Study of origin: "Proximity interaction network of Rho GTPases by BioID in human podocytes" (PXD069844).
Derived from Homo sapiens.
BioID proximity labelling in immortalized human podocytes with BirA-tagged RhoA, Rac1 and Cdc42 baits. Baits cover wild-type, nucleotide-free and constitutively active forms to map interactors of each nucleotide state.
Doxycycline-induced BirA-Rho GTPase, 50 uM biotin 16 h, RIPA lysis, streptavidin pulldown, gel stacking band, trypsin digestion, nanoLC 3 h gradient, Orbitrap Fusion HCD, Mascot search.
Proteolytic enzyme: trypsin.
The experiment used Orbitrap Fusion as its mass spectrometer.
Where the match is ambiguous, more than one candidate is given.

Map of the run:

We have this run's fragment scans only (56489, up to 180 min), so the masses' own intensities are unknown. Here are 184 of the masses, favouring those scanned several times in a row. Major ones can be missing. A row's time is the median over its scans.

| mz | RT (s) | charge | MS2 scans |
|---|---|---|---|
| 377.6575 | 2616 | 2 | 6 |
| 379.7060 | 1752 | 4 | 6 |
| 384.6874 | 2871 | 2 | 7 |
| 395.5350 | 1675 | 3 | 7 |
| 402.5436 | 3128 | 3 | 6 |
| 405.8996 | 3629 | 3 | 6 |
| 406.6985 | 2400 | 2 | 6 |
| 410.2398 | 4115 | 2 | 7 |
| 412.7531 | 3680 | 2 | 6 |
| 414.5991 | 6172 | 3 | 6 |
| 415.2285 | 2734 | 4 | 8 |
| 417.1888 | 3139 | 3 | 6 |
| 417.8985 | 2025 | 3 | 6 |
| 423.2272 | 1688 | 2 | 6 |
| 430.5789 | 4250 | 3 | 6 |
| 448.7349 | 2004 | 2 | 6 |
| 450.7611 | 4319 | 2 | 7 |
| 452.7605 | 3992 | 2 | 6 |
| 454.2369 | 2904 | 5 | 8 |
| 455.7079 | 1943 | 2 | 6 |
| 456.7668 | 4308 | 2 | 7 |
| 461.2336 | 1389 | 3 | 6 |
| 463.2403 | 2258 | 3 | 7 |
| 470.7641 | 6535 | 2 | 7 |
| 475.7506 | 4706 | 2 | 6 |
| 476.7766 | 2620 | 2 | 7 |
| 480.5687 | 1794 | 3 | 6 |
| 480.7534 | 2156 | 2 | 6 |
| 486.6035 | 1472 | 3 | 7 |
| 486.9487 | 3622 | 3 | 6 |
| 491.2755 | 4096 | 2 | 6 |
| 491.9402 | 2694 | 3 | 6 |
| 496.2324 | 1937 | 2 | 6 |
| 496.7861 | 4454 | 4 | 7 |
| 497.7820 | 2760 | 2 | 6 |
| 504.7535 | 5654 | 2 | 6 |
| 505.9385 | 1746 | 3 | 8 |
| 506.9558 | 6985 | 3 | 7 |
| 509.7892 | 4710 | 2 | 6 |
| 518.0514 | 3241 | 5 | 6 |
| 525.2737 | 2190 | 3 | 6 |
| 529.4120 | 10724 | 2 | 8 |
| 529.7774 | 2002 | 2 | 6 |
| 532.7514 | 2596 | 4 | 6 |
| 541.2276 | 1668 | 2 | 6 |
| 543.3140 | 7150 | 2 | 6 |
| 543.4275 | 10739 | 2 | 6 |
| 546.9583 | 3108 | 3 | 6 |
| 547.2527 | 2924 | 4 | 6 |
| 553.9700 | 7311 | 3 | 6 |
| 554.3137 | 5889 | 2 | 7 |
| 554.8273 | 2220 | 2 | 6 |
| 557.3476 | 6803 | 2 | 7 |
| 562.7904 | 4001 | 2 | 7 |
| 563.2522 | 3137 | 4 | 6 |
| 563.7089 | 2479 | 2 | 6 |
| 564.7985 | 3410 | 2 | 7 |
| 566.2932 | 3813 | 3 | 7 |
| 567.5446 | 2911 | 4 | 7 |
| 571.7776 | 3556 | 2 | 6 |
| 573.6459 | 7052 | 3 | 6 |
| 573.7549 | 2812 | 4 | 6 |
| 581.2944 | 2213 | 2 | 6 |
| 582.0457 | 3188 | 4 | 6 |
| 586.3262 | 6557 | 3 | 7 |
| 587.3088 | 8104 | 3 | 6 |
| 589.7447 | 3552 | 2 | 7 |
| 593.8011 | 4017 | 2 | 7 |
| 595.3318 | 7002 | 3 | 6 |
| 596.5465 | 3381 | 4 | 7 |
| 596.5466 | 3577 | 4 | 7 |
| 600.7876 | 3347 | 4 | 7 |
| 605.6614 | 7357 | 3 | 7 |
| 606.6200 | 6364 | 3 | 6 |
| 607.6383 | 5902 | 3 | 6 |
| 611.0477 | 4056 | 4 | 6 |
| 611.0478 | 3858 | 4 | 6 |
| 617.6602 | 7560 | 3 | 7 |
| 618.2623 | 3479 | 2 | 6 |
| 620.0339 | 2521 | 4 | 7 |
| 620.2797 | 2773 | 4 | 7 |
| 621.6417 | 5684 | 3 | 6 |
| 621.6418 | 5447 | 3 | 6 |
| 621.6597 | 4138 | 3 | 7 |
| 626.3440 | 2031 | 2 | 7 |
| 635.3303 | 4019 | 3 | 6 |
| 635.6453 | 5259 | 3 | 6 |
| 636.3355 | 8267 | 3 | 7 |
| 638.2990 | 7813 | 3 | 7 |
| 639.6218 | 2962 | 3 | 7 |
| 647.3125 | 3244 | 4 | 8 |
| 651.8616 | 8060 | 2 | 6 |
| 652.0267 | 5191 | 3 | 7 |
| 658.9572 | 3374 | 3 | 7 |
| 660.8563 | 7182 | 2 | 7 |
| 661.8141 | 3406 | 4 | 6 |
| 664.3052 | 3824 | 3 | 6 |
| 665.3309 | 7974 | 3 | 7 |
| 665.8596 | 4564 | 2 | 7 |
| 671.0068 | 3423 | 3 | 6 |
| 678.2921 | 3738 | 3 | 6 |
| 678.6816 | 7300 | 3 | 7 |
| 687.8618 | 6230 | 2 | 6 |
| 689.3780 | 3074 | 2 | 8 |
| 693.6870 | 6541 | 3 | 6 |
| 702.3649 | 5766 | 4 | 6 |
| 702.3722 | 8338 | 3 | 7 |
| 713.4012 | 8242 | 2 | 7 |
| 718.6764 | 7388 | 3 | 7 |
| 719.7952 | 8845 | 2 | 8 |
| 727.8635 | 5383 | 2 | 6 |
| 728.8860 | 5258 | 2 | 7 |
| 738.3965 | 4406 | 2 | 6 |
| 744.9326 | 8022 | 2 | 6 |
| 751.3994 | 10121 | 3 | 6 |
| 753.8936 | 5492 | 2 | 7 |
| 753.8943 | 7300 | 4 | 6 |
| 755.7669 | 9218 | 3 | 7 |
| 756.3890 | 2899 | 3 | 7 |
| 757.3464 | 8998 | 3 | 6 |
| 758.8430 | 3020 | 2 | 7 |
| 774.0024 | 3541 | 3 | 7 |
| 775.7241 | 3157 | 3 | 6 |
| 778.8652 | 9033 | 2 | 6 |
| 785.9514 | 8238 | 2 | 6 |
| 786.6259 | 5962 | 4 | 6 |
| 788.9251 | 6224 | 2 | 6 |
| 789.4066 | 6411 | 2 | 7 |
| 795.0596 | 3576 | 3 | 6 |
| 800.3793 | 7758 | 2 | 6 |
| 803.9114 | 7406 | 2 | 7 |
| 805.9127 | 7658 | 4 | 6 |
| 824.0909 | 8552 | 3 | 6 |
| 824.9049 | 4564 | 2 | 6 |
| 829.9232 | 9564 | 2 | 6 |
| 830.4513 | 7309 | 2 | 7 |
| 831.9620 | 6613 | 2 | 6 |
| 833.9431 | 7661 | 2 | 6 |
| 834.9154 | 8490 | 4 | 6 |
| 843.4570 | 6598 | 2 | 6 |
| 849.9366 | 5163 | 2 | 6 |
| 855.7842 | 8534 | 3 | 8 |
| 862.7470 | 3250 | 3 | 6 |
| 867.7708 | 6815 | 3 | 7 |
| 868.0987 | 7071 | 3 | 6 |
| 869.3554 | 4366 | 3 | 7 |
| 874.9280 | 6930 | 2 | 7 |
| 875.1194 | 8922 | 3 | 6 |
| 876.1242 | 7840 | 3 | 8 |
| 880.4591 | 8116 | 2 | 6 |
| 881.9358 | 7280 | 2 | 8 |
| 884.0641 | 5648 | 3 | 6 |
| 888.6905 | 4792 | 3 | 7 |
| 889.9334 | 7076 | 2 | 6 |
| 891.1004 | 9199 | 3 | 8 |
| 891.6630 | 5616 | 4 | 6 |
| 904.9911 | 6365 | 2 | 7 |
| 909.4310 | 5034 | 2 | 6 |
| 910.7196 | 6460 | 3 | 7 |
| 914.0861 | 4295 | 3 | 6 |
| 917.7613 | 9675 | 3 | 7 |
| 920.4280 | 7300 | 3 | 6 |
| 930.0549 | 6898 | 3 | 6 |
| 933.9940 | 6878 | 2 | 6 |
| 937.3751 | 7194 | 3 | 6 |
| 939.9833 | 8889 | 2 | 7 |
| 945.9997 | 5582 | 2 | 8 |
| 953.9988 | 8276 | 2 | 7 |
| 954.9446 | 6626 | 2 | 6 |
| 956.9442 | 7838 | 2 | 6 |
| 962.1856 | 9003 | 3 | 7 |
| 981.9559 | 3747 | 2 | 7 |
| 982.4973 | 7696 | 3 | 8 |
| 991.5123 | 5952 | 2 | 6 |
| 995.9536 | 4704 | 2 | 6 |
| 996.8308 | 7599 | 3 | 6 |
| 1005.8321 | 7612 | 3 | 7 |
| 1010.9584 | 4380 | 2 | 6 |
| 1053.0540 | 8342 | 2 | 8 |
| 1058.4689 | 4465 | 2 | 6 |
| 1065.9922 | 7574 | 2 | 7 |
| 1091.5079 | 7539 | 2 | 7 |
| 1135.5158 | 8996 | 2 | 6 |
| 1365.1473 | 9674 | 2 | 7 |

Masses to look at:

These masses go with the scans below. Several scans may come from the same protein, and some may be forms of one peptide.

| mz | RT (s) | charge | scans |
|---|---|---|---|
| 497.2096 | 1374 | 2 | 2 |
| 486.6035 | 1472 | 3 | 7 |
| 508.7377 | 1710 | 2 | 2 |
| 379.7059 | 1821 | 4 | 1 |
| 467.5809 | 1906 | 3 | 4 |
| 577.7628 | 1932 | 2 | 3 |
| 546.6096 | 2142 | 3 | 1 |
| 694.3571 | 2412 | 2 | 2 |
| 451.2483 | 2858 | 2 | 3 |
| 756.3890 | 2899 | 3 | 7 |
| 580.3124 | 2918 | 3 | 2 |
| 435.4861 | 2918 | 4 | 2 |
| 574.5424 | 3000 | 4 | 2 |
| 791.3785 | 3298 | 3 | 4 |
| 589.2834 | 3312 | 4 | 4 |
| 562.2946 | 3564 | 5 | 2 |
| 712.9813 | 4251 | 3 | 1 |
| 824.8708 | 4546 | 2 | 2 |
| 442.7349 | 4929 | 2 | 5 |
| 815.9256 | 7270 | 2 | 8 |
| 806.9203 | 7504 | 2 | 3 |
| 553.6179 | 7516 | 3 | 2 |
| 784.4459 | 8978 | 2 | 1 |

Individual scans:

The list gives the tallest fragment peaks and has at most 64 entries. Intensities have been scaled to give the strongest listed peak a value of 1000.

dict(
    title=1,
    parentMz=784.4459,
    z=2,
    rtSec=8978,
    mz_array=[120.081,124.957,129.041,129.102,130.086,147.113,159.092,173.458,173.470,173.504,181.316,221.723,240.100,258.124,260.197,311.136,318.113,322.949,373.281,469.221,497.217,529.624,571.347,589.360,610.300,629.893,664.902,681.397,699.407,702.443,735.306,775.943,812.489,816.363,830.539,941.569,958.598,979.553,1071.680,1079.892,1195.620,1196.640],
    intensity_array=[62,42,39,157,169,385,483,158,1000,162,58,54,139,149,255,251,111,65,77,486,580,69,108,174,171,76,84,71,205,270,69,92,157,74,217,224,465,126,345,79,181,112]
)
Peak identities: 147.113 y1 +K, 260.197 y2 +I, 373.281 y3 +L, 589.360 y5 +SE, 702.443 y6 +I, 830.539 y7 +K, 958.598 y8 +Q, 1071.680 y9 +I, 664.902 y11^2+ +AW, 240.100 b2 +(pyro)-QQ, 311.136 b3 +A, 497.217 b4 +W, 610.300 b5 +I, 979.553 b8 +QKI, 1195.620 b10 +SE, 129.102 y1-H2O, 130.086 y1-NH3, 571.347 y5-H2O, 941.569 y8-NH3, 469.221 a4, 775.943 precursor-NH3^2+, 258.124 int AW, 159.092 imm(W)
Putative IDs:
- (pyro)-QQAWIQKISELIK (99%)

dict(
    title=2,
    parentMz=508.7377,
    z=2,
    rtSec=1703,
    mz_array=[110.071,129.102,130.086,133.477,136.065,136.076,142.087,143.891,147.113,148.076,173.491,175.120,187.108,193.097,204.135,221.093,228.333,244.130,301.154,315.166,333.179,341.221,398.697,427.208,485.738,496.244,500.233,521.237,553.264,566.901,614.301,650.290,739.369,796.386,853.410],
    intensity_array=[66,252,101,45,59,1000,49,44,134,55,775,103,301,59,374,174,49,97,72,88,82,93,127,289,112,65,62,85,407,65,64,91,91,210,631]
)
Peak identities: 147.113 y1 +K, 204.135 y2 +G, 333.179 y3 +E, 496.244 y4 +Y, 553.264 y5 +G, 739.369 y6 +K(cm), 796.386 y7 +G, 398.697 y7^2+, 853.410 y8 +G, 427.208 y8^2+, 221.093 b2 +YG, 521.237 b5 +GK(cm)G, 129.102 y1-H2O, 130.086 y1-NH3, 187.108 y2-NH3, 315.166 y3-H2O, 193.097 a2, 500.233 precursor-NH3^2+, 244.130 int GK(cm), 301.154 int GGK(cm), 136.076 imm(Y)
Putative IDs:
- YGGK(cm)GYEGK (75%)

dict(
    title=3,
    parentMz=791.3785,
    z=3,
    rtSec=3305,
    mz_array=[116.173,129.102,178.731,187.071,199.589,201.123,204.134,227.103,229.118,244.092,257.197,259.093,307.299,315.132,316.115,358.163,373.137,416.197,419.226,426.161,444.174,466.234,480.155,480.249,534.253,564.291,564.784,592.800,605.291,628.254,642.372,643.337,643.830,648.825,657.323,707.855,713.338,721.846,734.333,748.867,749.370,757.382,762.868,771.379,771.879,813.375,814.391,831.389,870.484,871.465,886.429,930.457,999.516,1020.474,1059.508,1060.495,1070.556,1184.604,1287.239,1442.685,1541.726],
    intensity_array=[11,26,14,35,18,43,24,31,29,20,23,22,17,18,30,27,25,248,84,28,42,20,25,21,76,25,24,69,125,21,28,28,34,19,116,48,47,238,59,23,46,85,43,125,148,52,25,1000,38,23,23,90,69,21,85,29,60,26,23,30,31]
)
Peak identities: 204.134 y2 +GK, 419.226 y5 +GSA, 534.253 y6 +N(deam), 605.291 y7 +A, 734.333 y8 +E, 831.389 y9 +P, 416.197 y9^2+, 930.457 y10 +V, 1059.508 y11 +E, 257.197 b2 +KK, 129.102 b2^2+, 757.382 b7, 870.484 b8 +L, 999.516 b9 +E, 1070.556 b10 +A, 564.291 b11^2+ +G, 1184.604 b12 +G, 592.800 b12^2+, 657.323 b13^2+ +E, 1442.685 b14 +E, 721.846 b14^2+, 771.379 b15^2+ +V, 813.375 y9-H2O, 713.338 b14-NH3^2+, 762.868 b15-NH3^2+, 187.071 int AD, 201.123 int DL-CO, 227.103 int PE, 229.118 int DL, 244.092 int GGE, 259.093 int EE, 315.132 int GQE, 316.115 int EAD, 358.163 int DLE, 373.137 int GGEE, 444.174 int QEAD, 771.879 b15^2+ isotope
Putative IDs:
- KKGQEADLEAGGEEVPEAN(deam)GSAGK (99%)

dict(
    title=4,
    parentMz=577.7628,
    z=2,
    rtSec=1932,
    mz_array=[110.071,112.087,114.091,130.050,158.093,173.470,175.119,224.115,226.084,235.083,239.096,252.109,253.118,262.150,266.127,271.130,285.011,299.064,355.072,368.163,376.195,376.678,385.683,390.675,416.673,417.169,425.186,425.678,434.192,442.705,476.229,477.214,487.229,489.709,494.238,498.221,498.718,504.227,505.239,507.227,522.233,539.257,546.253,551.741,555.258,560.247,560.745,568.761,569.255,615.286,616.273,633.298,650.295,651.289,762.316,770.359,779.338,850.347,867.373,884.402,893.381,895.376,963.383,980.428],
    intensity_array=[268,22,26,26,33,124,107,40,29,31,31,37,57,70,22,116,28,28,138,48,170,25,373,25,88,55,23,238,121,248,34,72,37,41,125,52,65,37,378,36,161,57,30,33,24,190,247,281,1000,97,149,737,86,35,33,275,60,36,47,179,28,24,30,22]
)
Peak identities: 175.119 y1 +R, 262.150 y2 +S, 376.195 y3 +N, 505.239 y4 +E, 633.298 y5 +Q, 770.359 y6 +H, 385.683 y6^2+, 884.402 y7 +N, 442.705 y7^2+, 507.227 y8^2+ +E, 271.130 b2 +(fo)-LE, 522.233 b4 +NH, 650.295 b5 +Q, 779.338 b6 +E, 893.381 b7 +N, 158.093 y1-NH3, 487.229 y4-H2O, 615.286 y5-H2O, 616.273 y5-NH3, 376.678 y6-H2O^2+, 867.373 y7-NH3, 434.192 y7-NH3^2+, 498.221 y8-H2O^2+, 498.718 y8-NH3^2+, 253.118 b2-H2O, 504.227 b4-H2O, 762.316 b6-NH3, 963.383 b8-NH3, 114.091 a1, 494.238 a4, 568.761 precursor-H2O^2+, 569.255 precursor-NH3^2+, 224.115 int NH-CO, 252.109 int NH, 266.127 int HQ, 110.071 imm(H), 112.087 imm(R-NH3)
Putative IDs:
- (fo)-LENHQENSR (90%)

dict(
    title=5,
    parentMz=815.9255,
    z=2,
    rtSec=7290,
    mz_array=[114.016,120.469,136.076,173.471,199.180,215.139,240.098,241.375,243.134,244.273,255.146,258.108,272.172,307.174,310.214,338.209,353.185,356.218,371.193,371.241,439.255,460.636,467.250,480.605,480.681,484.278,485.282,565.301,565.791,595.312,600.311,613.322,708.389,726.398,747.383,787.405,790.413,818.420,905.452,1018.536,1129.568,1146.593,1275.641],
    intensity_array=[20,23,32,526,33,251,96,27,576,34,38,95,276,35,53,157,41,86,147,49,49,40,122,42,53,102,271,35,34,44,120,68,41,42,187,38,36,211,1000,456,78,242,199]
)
Peak identities: 272.172 y2 +PR, 371.241 y3 +V, 485.282 y4 +N, 600.311 y5 +D, 747.383 y6 +F, 818.420 y7 +A, 905.452 y8 +S, 1018.536 y9 +I, 1146.593 y10 +Q, 1275.641 y11 +E, 243.134 b2 +EL, 356.218 b3 +L, 613.322 b5 +EQ, 726.398 b6 +I, 255.146 y2-NH3, 1129.568 y10-NH3, 338.209 b3-H2O, 467.250 b4-H2O, 595.312 b5-H2O, 708.389 b6-H2O, 215.139 a2, 240.098 int EQ-H2O, 258.108 int EQ, 353.185 int LEQ-H2O, 371.193 int LEQ, 484.278 int LLEQ
Putative IDs:
- ELLEQISAFDNVPR (99%)

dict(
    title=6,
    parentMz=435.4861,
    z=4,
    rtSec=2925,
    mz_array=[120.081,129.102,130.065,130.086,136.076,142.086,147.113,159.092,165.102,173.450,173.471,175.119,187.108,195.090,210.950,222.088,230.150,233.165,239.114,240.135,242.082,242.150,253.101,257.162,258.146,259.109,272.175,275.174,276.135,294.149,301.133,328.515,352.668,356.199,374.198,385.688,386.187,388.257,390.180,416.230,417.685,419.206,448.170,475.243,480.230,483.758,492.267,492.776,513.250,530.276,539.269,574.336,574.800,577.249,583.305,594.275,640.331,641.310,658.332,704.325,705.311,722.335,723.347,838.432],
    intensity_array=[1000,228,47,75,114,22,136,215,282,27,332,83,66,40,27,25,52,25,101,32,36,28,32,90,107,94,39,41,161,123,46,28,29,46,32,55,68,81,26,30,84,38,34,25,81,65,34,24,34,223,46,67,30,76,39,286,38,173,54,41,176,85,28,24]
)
Peak identities: 147.113 y1 +K, 275.174 y2 +Q, 388.257 y3 +I, 574.336 y4 +W, 239.114 b2 +TH, 838.432 b7, 483.758 b8^2+ +Q, 583.305 b10^2+ +QA, 129.102 y1-H2O, 130.086 y1-NH3, 257.162 y2-H2O, 258.146 y2-NH3, 475.243 b8-NH3^2+, 539.269 b9-NH3^2+, 159.092 imm(W)
Putative IDs:
- THKGDIK(cm)QQAWIQK (55%)
- THK(cm)GDIKQQAWIQK (15%)

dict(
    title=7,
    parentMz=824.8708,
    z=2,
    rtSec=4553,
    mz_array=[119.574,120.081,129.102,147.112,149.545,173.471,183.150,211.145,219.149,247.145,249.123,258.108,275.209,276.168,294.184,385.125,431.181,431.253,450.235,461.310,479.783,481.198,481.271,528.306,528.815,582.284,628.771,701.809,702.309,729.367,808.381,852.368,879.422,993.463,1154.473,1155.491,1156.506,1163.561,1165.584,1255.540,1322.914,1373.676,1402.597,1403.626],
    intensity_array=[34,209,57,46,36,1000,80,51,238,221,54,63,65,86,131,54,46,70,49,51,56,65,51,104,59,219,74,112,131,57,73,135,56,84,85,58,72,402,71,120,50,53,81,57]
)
Peak identities: 147.112 y1 +K, 275.209 y2 +K, 461.310 y4 +SV, 808.381 y7 +C(cm)GE, 879.422 y8 +A, 993.463 y9 +N, 1154.473 y10 +C(cm), 1255.540 y11 +T, 1402.597 y12 +F, 701.809 y12^2+, 247.145 b2 +VF, 129.102 y1-H2O, 219.149 a2, 120.081 imm(F), 702.309 y12^2+ isotope
Putative IDs:
- VFFTC(cm)NAC(cm)GESVKK (99%)

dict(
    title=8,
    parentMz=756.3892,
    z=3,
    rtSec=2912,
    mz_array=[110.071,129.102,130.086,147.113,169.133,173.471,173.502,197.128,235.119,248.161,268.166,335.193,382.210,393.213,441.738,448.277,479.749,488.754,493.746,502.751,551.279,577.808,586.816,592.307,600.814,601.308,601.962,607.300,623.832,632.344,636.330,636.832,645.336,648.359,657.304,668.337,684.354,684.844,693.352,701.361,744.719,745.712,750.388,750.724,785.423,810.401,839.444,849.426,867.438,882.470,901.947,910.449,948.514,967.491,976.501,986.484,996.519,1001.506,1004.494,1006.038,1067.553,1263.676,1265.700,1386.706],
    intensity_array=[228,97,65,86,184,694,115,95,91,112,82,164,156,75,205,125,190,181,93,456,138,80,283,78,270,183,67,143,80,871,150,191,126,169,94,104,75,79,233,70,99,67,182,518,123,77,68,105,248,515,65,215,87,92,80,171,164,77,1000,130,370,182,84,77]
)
Peak identities: 147.113 y1 +K, 248.161 y2 +T, 335.193 y3 +S, 448.277 y4 +I, 648.359 y6 +AE, 785.423 y7 +H, 393.213 y7^2+, 882.470 y8 +P, 441.738 y8^2+, 996.519 y9 +N, 1067.553 y10 +A, 1263.676 y12 +PV, 632.344 y12^2+, 657.304 b5, 867.438 b7 +PL, 1004.494 b8 +H, 502.751 b8^2+, 551.279 b9^2+ +P, 600.814 b10^2+ +V, 636.330 b11^2+ +A, 693.352 b12^2+ +N, 810.401 b14^2+ +PH, 910.449 b16^2+ +AE, 129.102 y1-H2O, 130.086 y1-NH3, 623.832 y12-NH3^2+, 849.426 b7-H2O, 986.484 b8-H2O, 493.746 b8-H2O^2+, 592.307 b10-NH3^2+, 684.354 b12-H2O^2+, 684.844 b12-NH3^2+, 901.947 b16-NH3^2+, 1001.506 b18-H2O^2+, 839.444 a7, 976.501 a8, 750.388 precursor-H2O^3+, 750.724 precursor-NH3^3+, 169.133 int PV-CO, 197.128 int PV, 235.119 int HP, 268.166 int PVA, 382.210 int PVAN, 110.071 imm(H), 636.832 b11^2+ isotope
Putative IDs:
- EQDQRPLHPVANPHAEISTK (99%)

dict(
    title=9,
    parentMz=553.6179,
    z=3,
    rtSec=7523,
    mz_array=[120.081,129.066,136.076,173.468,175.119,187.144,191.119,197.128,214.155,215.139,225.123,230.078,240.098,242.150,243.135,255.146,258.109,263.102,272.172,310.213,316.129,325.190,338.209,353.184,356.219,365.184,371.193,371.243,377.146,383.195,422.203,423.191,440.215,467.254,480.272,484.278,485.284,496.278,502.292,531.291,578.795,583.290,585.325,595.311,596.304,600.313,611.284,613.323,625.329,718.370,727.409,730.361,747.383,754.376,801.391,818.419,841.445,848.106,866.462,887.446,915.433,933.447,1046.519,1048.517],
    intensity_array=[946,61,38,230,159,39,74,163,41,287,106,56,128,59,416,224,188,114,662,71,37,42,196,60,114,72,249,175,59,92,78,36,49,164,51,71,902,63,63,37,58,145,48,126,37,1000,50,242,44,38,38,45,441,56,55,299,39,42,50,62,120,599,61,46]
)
Relative to scan 5, this peptide measures about 28.00 Da heavier. Recurring here: scan 5's b3, b5, y2, y3, y4, y5, y6 and y7. Shifted by that mass: that scan's y8 to 933.447, y9 to 1046.519.
Peak identities: 175.119 y1 +R, 272.172 y2 +P, 371.243 y3 +V, 485.284 y4 +N, 600.313 y5 +D, 747.383 y6 +F, 818.419 y7 +A, 933.447 y8 +S(fo), 1046.519 y9 +I, 243.135 b2 +EL, 356.219 b3 +L, 613.323 b5 +EQ, 255.146 y2-NH3, 583.290 y5-NH3, 730.361 y6-NH3, 365.184 y6-H2O^2+, 801.391 y7-NH3, 915.433 y8-H2O, 578.795 y10-H2O^2+, 225.123 b2-H2O, 338.209 b3-H2O, 467.254 b4-H2O, 595.311 b5-H2O, 215.139 a2, 585.325 a5, 197.128 int VP, 214.155 int QI-CO, 230.078 int DN, 240.098 int EQ-H2O, 242.150 int QI, 258.109 int EQ, 263.102 int FD, 353.184 int LEQ-H2O, 371.193 int LEQ, 377.146 int FDN, 484.278 int LLEQ, 120.081 imm(F)
Putative IDs:
- ELLEQIS(fo)AFDNVPR (90%)

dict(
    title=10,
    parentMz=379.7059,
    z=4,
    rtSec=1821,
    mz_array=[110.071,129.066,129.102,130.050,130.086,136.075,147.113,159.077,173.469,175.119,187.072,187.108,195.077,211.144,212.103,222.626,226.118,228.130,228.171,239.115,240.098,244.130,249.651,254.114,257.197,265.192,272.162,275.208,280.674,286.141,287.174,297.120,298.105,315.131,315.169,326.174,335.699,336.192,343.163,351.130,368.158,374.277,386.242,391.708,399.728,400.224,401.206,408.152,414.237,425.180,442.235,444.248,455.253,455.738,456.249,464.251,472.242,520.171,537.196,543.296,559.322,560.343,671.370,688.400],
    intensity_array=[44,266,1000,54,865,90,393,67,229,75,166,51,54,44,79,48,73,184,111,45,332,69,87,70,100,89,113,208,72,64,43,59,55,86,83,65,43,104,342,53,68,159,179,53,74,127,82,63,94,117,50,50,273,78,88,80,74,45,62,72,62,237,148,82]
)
Peak identities: 147.113 y1 +K, 275.208 y2 +K, 374.277 y3 +V, 560.343 y5 +GE, 280.674 y5^2+, 688.400 y6 +Q, 401.206 b3 +VK(cm)D, 472.242 b4 +A, 129.102 y1-H2O, 130.086 y1-NH3, 257.197 y2-H2O, 272.162 y5-NH3^2+, 671.370 y6-NH3, 335.699 y6-H2O^2+, 336.192 y6-NH3^2+, 399.728 y7-H2O^2+, 400.224 y7-NH3^2+, 464.251 y8-H2O^2+, 444.248 a4, 286.141 int DAV, 297.120 int QGE-H2O, 315.131 int QGE, 414.237 int GEVK
Putative IDs:
- VK(cm)DAVEQQGEVKK (60%)

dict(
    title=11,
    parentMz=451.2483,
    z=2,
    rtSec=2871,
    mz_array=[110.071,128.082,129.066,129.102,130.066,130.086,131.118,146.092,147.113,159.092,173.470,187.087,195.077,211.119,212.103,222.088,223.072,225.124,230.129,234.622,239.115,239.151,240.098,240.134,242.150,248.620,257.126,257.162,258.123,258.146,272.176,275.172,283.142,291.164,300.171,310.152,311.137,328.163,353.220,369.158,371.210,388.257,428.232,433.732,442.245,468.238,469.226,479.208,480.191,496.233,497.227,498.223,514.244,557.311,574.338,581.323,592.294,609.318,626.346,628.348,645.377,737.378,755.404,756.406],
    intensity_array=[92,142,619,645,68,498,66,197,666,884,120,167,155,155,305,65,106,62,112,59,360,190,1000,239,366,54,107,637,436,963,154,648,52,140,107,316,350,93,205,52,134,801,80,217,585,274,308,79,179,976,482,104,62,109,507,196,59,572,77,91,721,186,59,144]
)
Peak identities: 147.113 y1 +K, 275.172 y2 +Q, 388.257 y3 +I, 574.338 y4 +W, 645.377 y5 +A, 257.126 b2 +QQ, 328.163 b3 +A, 514.244 b4 +W, 129.102 y1-H2O, 130.086 y1-NH3, 257.162 y2-H2O, 258.146 y2-NH3, 557.311 y4-NH3, 628.348 y5-NH3, 756.406 y6-NH3, 239.115 b2-H2O, 240.098 b2-NH3, 310.152 b3-H2O, 311.137 b3-NH3, 496.233 b4-H2O, 609.318 b5-H2O, 737.378 b6-H2O, 300.171 a3, 442.245 precursor-H2O^2+, 230.129 int AW-CO, 242.150 int IQ, 258.123 int AW, 371.210 int AWI, 428.232 int WIQ, 159.092 imm(W)
Putative IDs:
- QQAWIQK (99%)

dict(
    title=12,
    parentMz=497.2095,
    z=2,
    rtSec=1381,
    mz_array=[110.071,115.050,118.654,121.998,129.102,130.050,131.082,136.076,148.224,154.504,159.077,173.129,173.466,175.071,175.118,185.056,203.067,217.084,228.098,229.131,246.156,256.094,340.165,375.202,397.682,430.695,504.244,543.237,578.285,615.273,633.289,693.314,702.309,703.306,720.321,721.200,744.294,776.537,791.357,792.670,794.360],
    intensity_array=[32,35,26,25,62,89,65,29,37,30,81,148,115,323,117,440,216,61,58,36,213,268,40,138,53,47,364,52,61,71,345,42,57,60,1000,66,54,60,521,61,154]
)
Peak identities: 175.118 y1 +R, 246.156 y2 +A, 375.202 y3 +E, 504.244 y4 +E, 633.289 y5 +E, 720.321 y6 +S, 791.357 y7 +A, 203.067 b2 +DS, 229.131 y2-NH3, 615.273 y5-H2O, 702.309 y6-H2O, 703.306 y6-NH3, 430.695 y8-H2O^2+, 185.056 b2-H2O, 256.094 b3-H2O, 175.071 a2, 131.082 int SA-CO, 159.077 int SA, 217.084 int SE
Putative IDs:
- DSASEEEAR (99%)

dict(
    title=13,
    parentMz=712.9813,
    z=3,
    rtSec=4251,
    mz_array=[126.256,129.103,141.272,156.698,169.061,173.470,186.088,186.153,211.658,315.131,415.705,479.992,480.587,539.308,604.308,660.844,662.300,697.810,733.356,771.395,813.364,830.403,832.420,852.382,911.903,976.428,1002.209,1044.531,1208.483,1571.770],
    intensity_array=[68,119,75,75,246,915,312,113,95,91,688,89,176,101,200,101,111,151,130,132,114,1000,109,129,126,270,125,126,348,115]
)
Peak identities: 604.308 y7, 733.356 y8 +E, 830.403 y9 +P, 415.705 y9^2+, 662.300 y14^2+, 697.810 y15^2+ +A, 911.903 y19^2+, 976.428 y20^2+ +E, 186.088 b2 +GQ, 315.131 b3 +E, 1208.483 b12, 129.103 y1-H2O, 813.364 y9-NH3, 169.061 b2-NH3
Putative IDs:
- GQEADLEAGGEEVPEANGSAGK, carrying a sodium ion in place of a proton (+21.982 Da) at an undetermined site (40%)

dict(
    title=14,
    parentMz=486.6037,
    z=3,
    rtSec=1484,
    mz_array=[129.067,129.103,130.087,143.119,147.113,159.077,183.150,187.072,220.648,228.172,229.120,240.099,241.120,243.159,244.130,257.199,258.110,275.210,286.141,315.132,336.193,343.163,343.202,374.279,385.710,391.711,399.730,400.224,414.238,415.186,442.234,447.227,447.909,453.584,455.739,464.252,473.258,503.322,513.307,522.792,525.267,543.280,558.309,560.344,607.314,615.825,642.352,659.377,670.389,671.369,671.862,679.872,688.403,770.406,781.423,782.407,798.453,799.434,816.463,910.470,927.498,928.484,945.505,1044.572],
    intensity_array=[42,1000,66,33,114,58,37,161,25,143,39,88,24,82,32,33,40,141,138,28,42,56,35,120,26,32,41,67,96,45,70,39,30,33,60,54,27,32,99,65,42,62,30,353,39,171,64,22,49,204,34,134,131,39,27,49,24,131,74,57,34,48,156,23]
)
Peak identities: 147.113 y1 +K, 275.210 y2 +K, 374.279 y3 +V, 503.322 y4 +E, 560.344 y5 +G, 688.403 y6 +Q, 816.463 y7 +Q, 945.505 y8 +E, 473.258 y8^2+, 1044.572 y9 +V, 522.792 y9^2+, 558.309 y10^2+ +A, 615.825 y11^2+ +D, 679.872 y12^2+ +K, 453.584 y12^3+, 228.172 b2 +VK, 343.202 b3 +D, 414.238 b4 +A, 513.307 b5 +V, 642.352 b6 +E, 770.406 b7 +Q, 385.710 b7^2+, 129.103 y1-H2O, 130.087 y1-NH3, 257.199 y2-H2O, 243.159 y4-H2O^2+, 670.389 y6-H2O, 336.193 y6-NH3^2+, 798.453 y7-H2O, 799.434 y7-NH3, 399.730 y7-H2O^2+, 400.224 y7-NH3^2+, 927.498 y8-H2O, 928.484 y8-NH3, 464.252 y8-H2O^2+, 607.314 y11-NH3^2+, 159.077 int DA-CO, 187.072 int DA, 229.120 int VE, 240.099 int EQ-H2O, 244.130 int KD, 258.110 int EQ, 286.141 int DAV, 315.132 int QGE, 415.186 int DAVE
Putative IDs:
- VKDAVEQQGEVKK (99%)

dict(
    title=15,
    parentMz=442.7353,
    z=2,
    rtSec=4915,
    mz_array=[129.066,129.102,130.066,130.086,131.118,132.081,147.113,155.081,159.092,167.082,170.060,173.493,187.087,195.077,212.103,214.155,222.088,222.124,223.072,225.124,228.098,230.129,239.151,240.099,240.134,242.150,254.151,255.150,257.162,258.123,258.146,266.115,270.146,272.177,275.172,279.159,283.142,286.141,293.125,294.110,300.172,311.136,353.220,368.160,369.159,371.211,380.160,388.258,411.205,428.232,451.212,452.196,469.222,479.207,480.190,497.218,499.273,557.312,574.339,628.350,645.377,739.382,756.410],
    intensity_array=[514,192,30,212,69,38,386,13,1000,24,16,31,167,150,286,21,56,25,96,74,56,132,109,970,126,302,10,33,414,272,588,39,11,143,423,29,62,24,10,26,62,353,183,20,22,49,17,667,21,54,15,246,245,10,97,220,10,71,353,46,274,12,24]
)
Compared with scan 11, the neutral mass is about 17.03 Da lighter. The peaks in common include that scan's y1, y2, y3, y4 and y5. Moved by the same mass: scan 11's b2 to 240.099, b3 to 311.136, b4 to 497.218.
Peak identities: 147.113 y1 +K, 275.172 y2 +Q, 388.258 y3 +I, 574.339 y4 +W, 645.377 y5 +A, 240.099 b2 +(pyro)-QQ, 311.136 b3 +A, 497.218 b4 +W, 129.102 y1-H2O, 130.086 y1-NH3, 257.162 y2-H2O, 258.146 y2-NH3, 557.312 y4-NH3, 279.159 y4-NH3^2+, 628.350 y5-NH3, 756.410 y6-NH3, 222.088 b2-H2O, 223.072 b2-NH3, 293.125 b3-H2O, 294.110 b3-NH3, 479.207 b4-H2O, 480.190 b4-NH3, 212.103 a2, 283.142 a3, 469.222 a4, 214.155 int IQ-CO, 230.129 int AW-CO, 242.150 int IQ, 258.123 int AW, 272.177 int WI-CO, 300.172 int WI, 371.211 int AWI, 428.232 int WIQ, 159.092 imm(W)
Putative IDs:
- (pyro)-QQAWIQK (99%)

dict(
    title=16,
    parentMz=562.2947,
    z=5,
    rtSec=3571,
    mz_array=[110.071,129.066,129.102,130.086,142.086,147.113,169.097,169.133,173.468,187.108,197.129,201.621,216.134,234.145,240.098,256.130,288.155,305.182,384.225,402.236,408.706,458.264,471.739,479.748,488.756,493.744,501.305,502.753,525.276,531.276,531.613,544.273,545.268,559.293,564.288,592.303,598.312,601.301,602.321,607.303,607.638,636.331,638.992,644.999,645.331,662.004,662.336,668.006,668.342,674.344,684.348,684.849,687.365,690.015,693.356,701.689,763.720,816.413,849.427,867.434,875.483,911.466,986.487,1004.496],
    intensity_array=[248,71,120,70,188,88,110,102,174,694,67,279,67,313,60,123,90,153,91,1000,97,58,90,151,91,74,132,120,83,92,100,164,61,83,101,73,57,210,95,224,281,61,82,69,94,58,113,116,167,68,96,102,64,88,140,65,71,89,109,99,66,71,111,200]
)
Against scan 8, this peptide measures about 540.29 Da heavier. Shared peaks include that scan's b7, b8, b8^2+, b11^2+, b12^2+ and y1. Shifted by that mass: that scan's y3 to 875.483 (y8 here).
Peak identities: 147.113 y1 +K, 234.145 y2 +S, 305.182 y3 +A, 402.236 y4 +P, 201.621 y4^2+, 501.305 y5 +V, 875.483 y8 +STK(cm), 867.434 b7, 1004.496 b8 +H, 502.753 b8^2+, 636.331 b11^2+ +PVA, 693.356 b12^2+ +N, 564.288 b15^3+ +PHA, 607.303 b16^3+ +E, 644.999 b17^3+ +I, 129.102 y1-H2O, 130.086 y1-NH3, 216.134 y2-H2O, 288.155 y3-NH3, 384.225 y4-H2O, 240.098 b2-H2O, 849.427 b7-H2O, 986.487 b8-H2O, 493.744 b8-H2O^2+, 592.303 b10-NH3^2+, 684.348 b12-H2O^2+, 684.849 b12-NH3^2+, 169.097 int PA, 169.133 int PV-CO, 197.129 int PV, 256.130 int PAS, 110.071 imm(H), 607.638 b16^3+ isotope, 645.331 b17^3+ isotope
Putative IDs:
- EQDQRPLHPVANPHAEISTK(cm)VPASK (70%)

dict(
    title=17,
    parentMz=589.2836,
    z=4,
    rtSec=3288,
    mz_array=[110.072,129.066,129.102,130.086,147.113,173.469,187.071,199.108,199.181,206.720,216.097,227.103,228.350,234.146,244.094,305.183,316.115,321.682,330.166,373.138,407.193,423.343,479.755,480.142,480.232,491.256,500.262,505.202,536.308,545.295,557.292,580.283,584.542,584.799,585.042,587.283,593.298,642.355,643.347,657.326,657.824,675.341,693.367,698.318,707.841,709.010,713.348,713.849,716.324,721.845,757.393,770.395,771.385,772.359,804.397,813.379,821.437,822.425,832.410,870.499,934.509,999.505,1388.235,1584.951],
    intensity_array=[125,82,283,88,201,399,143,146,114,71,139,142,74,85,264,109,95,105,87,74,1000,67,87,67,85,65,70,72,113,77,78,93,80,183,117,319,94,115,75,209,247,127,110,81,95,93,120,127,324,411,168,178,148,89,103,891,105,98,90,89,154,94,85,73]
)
Peak identities: 147.113 y1 +K, 587.283 y7, 716.324 y8 +E, 813.379 y9 +P, 407.193 y9^2+, 129.102 b2^2+ +KK, 642.355 b6, 321.682 b6^2+, 757.393 b7 +D, 999.505 b9 +LE, 500.262 b9^2+, 657.326 b13^2+, 721.845 b14^2+ +E, 771.385 b15^2+ +V, 130.086 y1-NH3, 698.318 y8-H2O, 491.256 b9-H2O^2+, 129.066 int AG, 187.071 int AD, 199.108 int PE-CO, 216.097 int GSA, 227.103 int PE, 244.094 int GGE, 316.115 int EAD, 373.138 int GGEE, 657.824 b13^2+ isotope
Putative IDs:
- KKGQEADLEAGGEEVPEAN(-nh3)GSAGK (35%)

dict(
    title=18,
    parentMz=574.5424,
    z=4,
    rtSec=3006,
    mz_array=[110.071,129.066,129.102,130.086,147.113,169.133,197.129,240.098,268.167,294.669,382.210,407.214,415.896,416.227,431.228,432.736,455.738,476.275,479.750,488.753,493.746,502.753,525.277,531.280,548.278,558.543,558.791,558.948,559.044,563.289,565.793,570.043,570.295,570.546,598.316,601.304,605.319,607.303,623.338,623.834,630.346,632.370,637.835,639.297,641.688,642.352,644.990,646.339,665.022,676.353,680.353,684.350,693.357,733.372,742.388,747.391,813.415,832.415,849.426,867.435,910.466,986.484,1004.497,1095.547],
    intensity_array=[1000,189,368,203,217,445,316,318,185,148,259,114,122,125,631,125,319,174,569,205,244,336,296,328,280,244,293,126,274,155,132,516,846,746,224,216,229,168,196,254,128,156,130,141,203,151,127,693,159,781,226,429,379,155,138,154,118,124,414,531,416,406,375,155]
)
Compared with scan 8, this peptide measures about 27.99 Da heavier. Shared peaks include scan 8's b7, b8, b8^2+, b12^2+ and y1. Moved by the same mass, divided by the ion's charge: scan 8's y4 to 476.275, y6 to 676.353, y7 to 813.415, y7^2+ to 407.214, y8 to 910.466.
Peak identities: 147.113 y1 +K, 476.275 y4 +IS(fo)T, 605.319 y5 +E, 676.353 y6 +A, 813.415 y7 +H, 407.214 y7^2+, 910.466 y8 +P, 455.738 y8^2+, 1095.547 y10 +AN, 548.278 y10^2+, 646.339 y12^2+ +PV, 431.228 y12^3+, 641.688 y17^3+, 867.435 b7, 1004.497 b8 +H, 502.753 b8^2+, 693.357 b12^2+, 607.303 b16^3+, 644.990 b17^3+ +I, 129.102 y1-H2O, 130.086 y1-NH3, 637.835 y12-NH3^2+, 240.098 b2-H2O, 639.297 b5-H2O, 849.426 b7-H2O, 986.484 b8-H2O, 493.746 b8-H2O^2+, 684.350 b12-H2O^2+, 733.372 b13-NH3^2+, 570.043 precursor-H2O^4+, 570.295 precursor-NH3^4+, 169.133 int PV-CO, 197.129 int PV, 268.167 int PVA, 382.210 int PVAN, 110.071 imm(H), 570.546 precursor-NH3^4+ isotope
Putative IDs:
- EQDQRPLHPVANPHAEIS(fo)TK (65%)
- EQDQRPLHPVANPHAEIST(fo)K (25%)

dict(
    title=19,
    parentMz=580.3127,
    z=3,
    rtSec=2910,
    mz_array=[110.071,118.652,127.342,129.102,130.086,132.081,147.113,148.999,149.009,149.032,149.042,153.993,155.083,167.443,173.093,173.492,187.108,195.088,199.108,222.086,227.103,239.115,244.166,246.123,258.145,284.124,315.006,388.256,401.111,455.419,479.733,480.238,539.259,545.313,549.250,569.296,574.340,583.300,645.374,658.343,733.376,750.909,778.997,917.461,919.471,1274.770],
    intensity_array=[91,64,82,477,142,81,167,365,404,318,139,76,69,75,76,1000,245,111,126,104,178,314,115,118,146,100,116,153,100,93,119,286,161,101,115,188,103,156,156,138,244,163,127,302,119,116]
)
Compared with scan 11, the neutral mass is about 837.43 Da heavier. The peaks in common include scan 11's y1, y3, y4 and y5.
Peak identities: 147.113 y1 +K, 388.256 y3 +IQ, 574.340 y4 +W, 645.374 y5 +A, 750.909 y12^2+, 239.115 b2 +TH, 539.259 b5 +KGD, 583.300 b10^2+, 129.102 y1-H2O, 130.086 y1-NH3, 258.145 y2-NH3, 110.071 imm(H)
Putative IDs:
- THKGDIK(cm)QQAWIQK (65%)

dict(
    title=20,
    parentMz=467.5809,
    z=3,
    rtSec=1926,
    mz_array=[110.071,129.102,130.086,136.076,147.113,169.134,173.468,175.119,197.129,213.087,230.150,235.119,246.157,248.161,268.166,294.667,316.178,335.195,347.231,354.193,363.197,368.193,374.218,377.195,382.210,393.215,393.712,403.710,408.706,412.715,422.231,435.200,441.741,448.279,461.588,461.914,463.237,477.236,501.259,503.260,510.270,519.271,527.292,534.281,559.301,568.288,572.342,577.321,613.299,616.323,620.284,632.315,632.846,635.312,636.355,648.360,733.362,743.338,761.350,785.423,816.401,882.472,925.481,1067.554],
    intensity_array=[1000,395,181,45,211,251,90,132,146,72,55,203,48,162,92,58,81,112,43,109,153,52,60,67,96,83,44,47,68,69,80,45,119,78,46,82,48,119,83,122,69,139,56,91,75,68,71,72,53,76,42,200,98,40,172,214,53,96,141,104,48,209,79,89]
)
Against scan 8, this peptide measures about 866.42 Da lighter. Shared peaks include scan 8's y3, y4, y6, y7, y7^2+, y8, y8^2+ and y10. Moved by the same mass, divided by the ion's charge: that scan's b14^2+ to 377.195 (b7^2+ here), b16^2+ to 477.236 (b9^2+ here).
Peak identities: 147.113 y1 +K, 248.161 y2 +T, 335.195 y3 +S, 448.279 y4 +I, 577.321 y5 +E, 648.360 y6 +A, 785.423 y7 +H, 393.215 y7^2+, 882.472 y8 +P, 441.741 y8^2+, 1067.554 y10 +AN, 534.281 y10^2+, 235.119 b2 +HP, 519.271 b5 +VAN, 616.323 b6 +P, 377.195 b7^2+ +H, 412.715 b8^2+ +A, 477.236 b9^2+ +E, 129.102 y1-H2O, 130.086 y1-NH3, 230.150 y2-H2O, 316.178 b3-H2O, 501.259 b5-H2O, 368.193 b7-H2O^2+, 403.710 b8-H2O^2+, 568.288 b11-H2O^2+, 169.134 int PV-CO, 197.129 int PV, 268.166 int PVA, 382.210 int PVAN, 435.200 int PHAE, 110.071 imm(H)
Putative IDs:
- HPVANPHAEISTK (99%)

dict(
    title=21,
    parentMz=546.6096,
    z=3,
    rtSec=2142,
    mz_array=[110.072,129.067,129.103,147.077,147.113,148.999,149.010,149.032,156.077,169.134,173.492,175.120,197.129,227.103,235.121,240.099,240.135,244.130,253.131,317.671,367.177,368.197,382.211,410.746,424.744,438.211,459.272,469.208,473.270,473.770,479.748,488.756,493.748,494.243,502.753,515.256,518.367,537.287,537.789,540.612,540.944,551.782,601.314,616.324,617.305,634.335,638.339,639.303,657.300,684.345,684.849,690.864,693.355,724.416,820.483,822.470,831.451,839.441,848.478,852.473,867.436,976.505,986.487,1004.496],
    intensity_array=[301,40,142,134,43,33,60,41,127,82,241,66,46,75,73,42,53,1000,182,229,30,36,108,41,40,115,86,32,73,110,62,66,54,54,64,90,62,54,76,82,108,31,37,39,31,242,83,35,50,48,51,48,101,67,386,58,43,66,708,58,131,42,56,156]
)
Against scan 8, the neutral mass is about 629.34 Da lighter. The peaks in common include that scan's b5, b7, b8, b8^2+ and b12^2+. Shifted by that mass, divided by the ion's charge: scan 8's y8 to 253.131 (y2 here), y9 to 367.177 (y3 here), y10 to 438.211 (y4 here), y12 to 634.335 (y6 here), y12^2+ to 317.671 (y6^2+ here).
Peak identities: 156.077 y1 +H, 253.131 y2 +P, 367.177 y3 +N, 438.211 y4 +A, 537.287 y5 +V, 634.335 y6 +P, 317.671 y6^2+, 690.864 y12^2+, 657.300 b5, 867.436 b7 +PL, 1004.496 b8 +H, 502.753 b8^2+, 693.355 b12^2+, 235.121 y2-H2O, 617.305 y6-NH3, 240.099 b2-H2O, 986.487 b8-H2O, 493.748 b8-H2O^2+, 494.243 b8-NH3^2+, 684.345 b12-H2O^2+, 839.441 a7, 976.505 a8, 540.612 precursor-H2O^3+, 382.211 int PVAN, 110.072 imm(H), 540.944 precursor-H2O^3+ isotope, 684.849 b12-H2O^2+ isotope
Putative IDs:
- EQDQRPLHPVANPH (99%)

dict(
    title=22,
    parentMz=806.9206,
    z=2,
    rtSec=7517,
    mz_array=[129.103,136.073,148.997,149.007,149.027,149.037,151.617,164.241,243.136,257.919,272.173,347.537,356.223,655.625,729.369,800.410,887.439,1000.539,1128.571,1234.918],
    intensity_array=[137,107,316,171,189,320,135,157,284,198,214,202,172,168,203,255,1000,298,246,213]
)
Relative to scan 5, this peptide measures about 18.01 Da lighter. Shared peaks include scan 5's b2, b3 and y2. Shifted by that mass: scan 5's y6 to 729.369, y7 to 800.410, y8 to 887.439, y9 to 1000.539.
Peak identities: 272.173 y2 +PR, 729.369 y6, 800.410 y7 +A, 887.439 y8 +S, 1000.539 y9 +I, 243.136 b2 +EL, 356.223 b3 +L, 1128.571 b10
Putative IDs:
- ELLEQISAFD(-h2o)NVPR (85%)

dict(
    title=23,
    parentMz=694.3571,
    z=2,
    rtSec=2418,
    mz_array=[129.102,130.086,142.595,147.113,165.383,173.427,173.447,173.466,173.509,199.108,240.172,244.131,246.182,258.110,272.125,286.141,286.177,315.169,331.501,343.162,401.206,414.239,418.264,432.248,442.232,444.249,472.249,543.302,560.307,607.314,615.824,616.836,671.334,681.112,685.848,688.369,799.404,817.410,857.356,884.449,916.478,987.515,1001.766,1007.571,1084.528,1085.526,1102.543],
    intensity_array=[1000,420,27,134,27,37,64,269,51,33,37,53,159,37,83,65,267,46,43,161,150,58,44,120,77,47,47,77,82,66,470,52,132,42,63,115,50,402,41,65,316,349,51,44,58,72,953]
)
Peak identities: 147.113 y1 +K, 246.182 y2 +V, 432.248 y4 +GE, 560.307 y5 +Q, 688.369 y6 +Q, 817.410 y7 +E, 916.478 y8 +V, 987.515 y9 +A, 1102.543 y10 +D, 286.177 b2 +VK(cm), 401.206 b3 +D, 129.102 y1-H2O, 130.086 y1-NH3, 414.239 y4-H2O, 671.334 y6-NH3, 799.404 y7-H2O, 1084.528 y10-H2O, 1085.526 y10-NH3, 685.848 precursor-NH3^2+, 258.110 int EQ, 286.141 int DAV
Putative IDs:
- VK(cm)DAVEQQGEVK (55%)

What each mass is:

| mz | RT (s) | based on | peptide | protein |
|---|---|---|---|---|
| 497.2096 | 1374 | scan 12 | DSASEEEAR | LYAR |
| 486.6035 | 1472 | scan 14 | VKDAVEQQGEVKK | LYAR |
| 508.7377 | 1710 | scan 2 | YGGK(cm)GYEGK (uncertain) | LYAR, if the peptide is right |
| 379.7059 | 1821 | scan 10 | VK(cm)DAVEQQGEVKK (uncertain) | LYAR, if the peptide is right |
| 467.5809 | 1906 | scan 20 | HPVANPHAEISTK | LYAR |
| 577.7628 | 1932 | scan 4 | (fo)-LENHQENSR | LYAR |
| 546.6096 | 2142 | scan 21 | EQDQRPLHPVANPH | LYAR |
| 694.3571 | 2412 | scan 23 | VK(cm)DAVEQQGEVK (uncertain) | LYAR, if the peptide is right |
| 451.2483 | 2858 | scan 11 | QQAWIQK | LYAR |
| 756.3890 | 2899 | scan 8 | EQDQRPLHPVANPHAEISTK | LYAR |
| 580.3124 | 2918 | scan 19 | THKGDIK(cm)QQAWIQK (uncertain) | LYAR, if the peptide is right |
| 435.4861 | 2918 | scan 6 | THKGDIK(cm)QQAWIQK (uncertain) | LYAR, if the peptide is right |
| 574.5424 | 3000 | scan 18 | EQDQRPLHPVANPHAEIS(fo)TK (site uncertain) | LYAR |
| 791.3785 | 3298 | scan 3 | KKGQEADLEAGGEEVPEAN(deam)GSAGK | LYAR |
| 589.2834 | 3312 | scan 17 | KKGQEADLEAGGEEVPEAN(-nh3)GSAGK (only a guess) | LYAR, if the peptide is right |
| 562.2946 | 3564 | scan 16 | EQDQRPLHPVANPHAEISTK(cm)VPASK (uncertain) | LYAR, if the peptide is right |
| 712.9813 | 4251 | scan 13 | GQEADLEAGGEEVPEANGSAGK plus a sodium ion in place of a proton (+21.982 Da), site not determined (only a guess) | LYAR, if the peptide is right |
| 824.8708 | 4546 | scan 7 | VFFTC(cm)NAC(cm)GESVKK | LYAR |
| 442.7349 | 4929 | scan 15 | (pyro)-QQAWIQK | LYAR |
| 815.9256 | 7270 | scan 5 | ELLEQISAFDNVPR | LYAR |
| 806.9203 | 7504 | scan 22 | ELLEQISAFD(-h2o)NVPR | LYAR |
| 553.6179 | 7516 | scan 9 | ELLEQIS(fo)AFDNVPR | LYAR |
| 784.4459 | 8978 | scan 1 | (pyro)-QQAWIQKISELIK | LYAR |

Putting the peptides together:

- Scans 1, 3, 4, 5, 7, 8, 9, 11, 12, 14, 15, 18, 20, 21 and 22: 11 peptides of Cell growth-regulating nucleolar protein (LYAR, Q9NX58). These scans cover residues 2-15, 74-86, 96-109, 149-168, 174-186, 208-216, 224-247 and 257-265 of its 379 residues. Scans 2, 6, 10, 13, 16, 17, 19 and 23 may belong here too.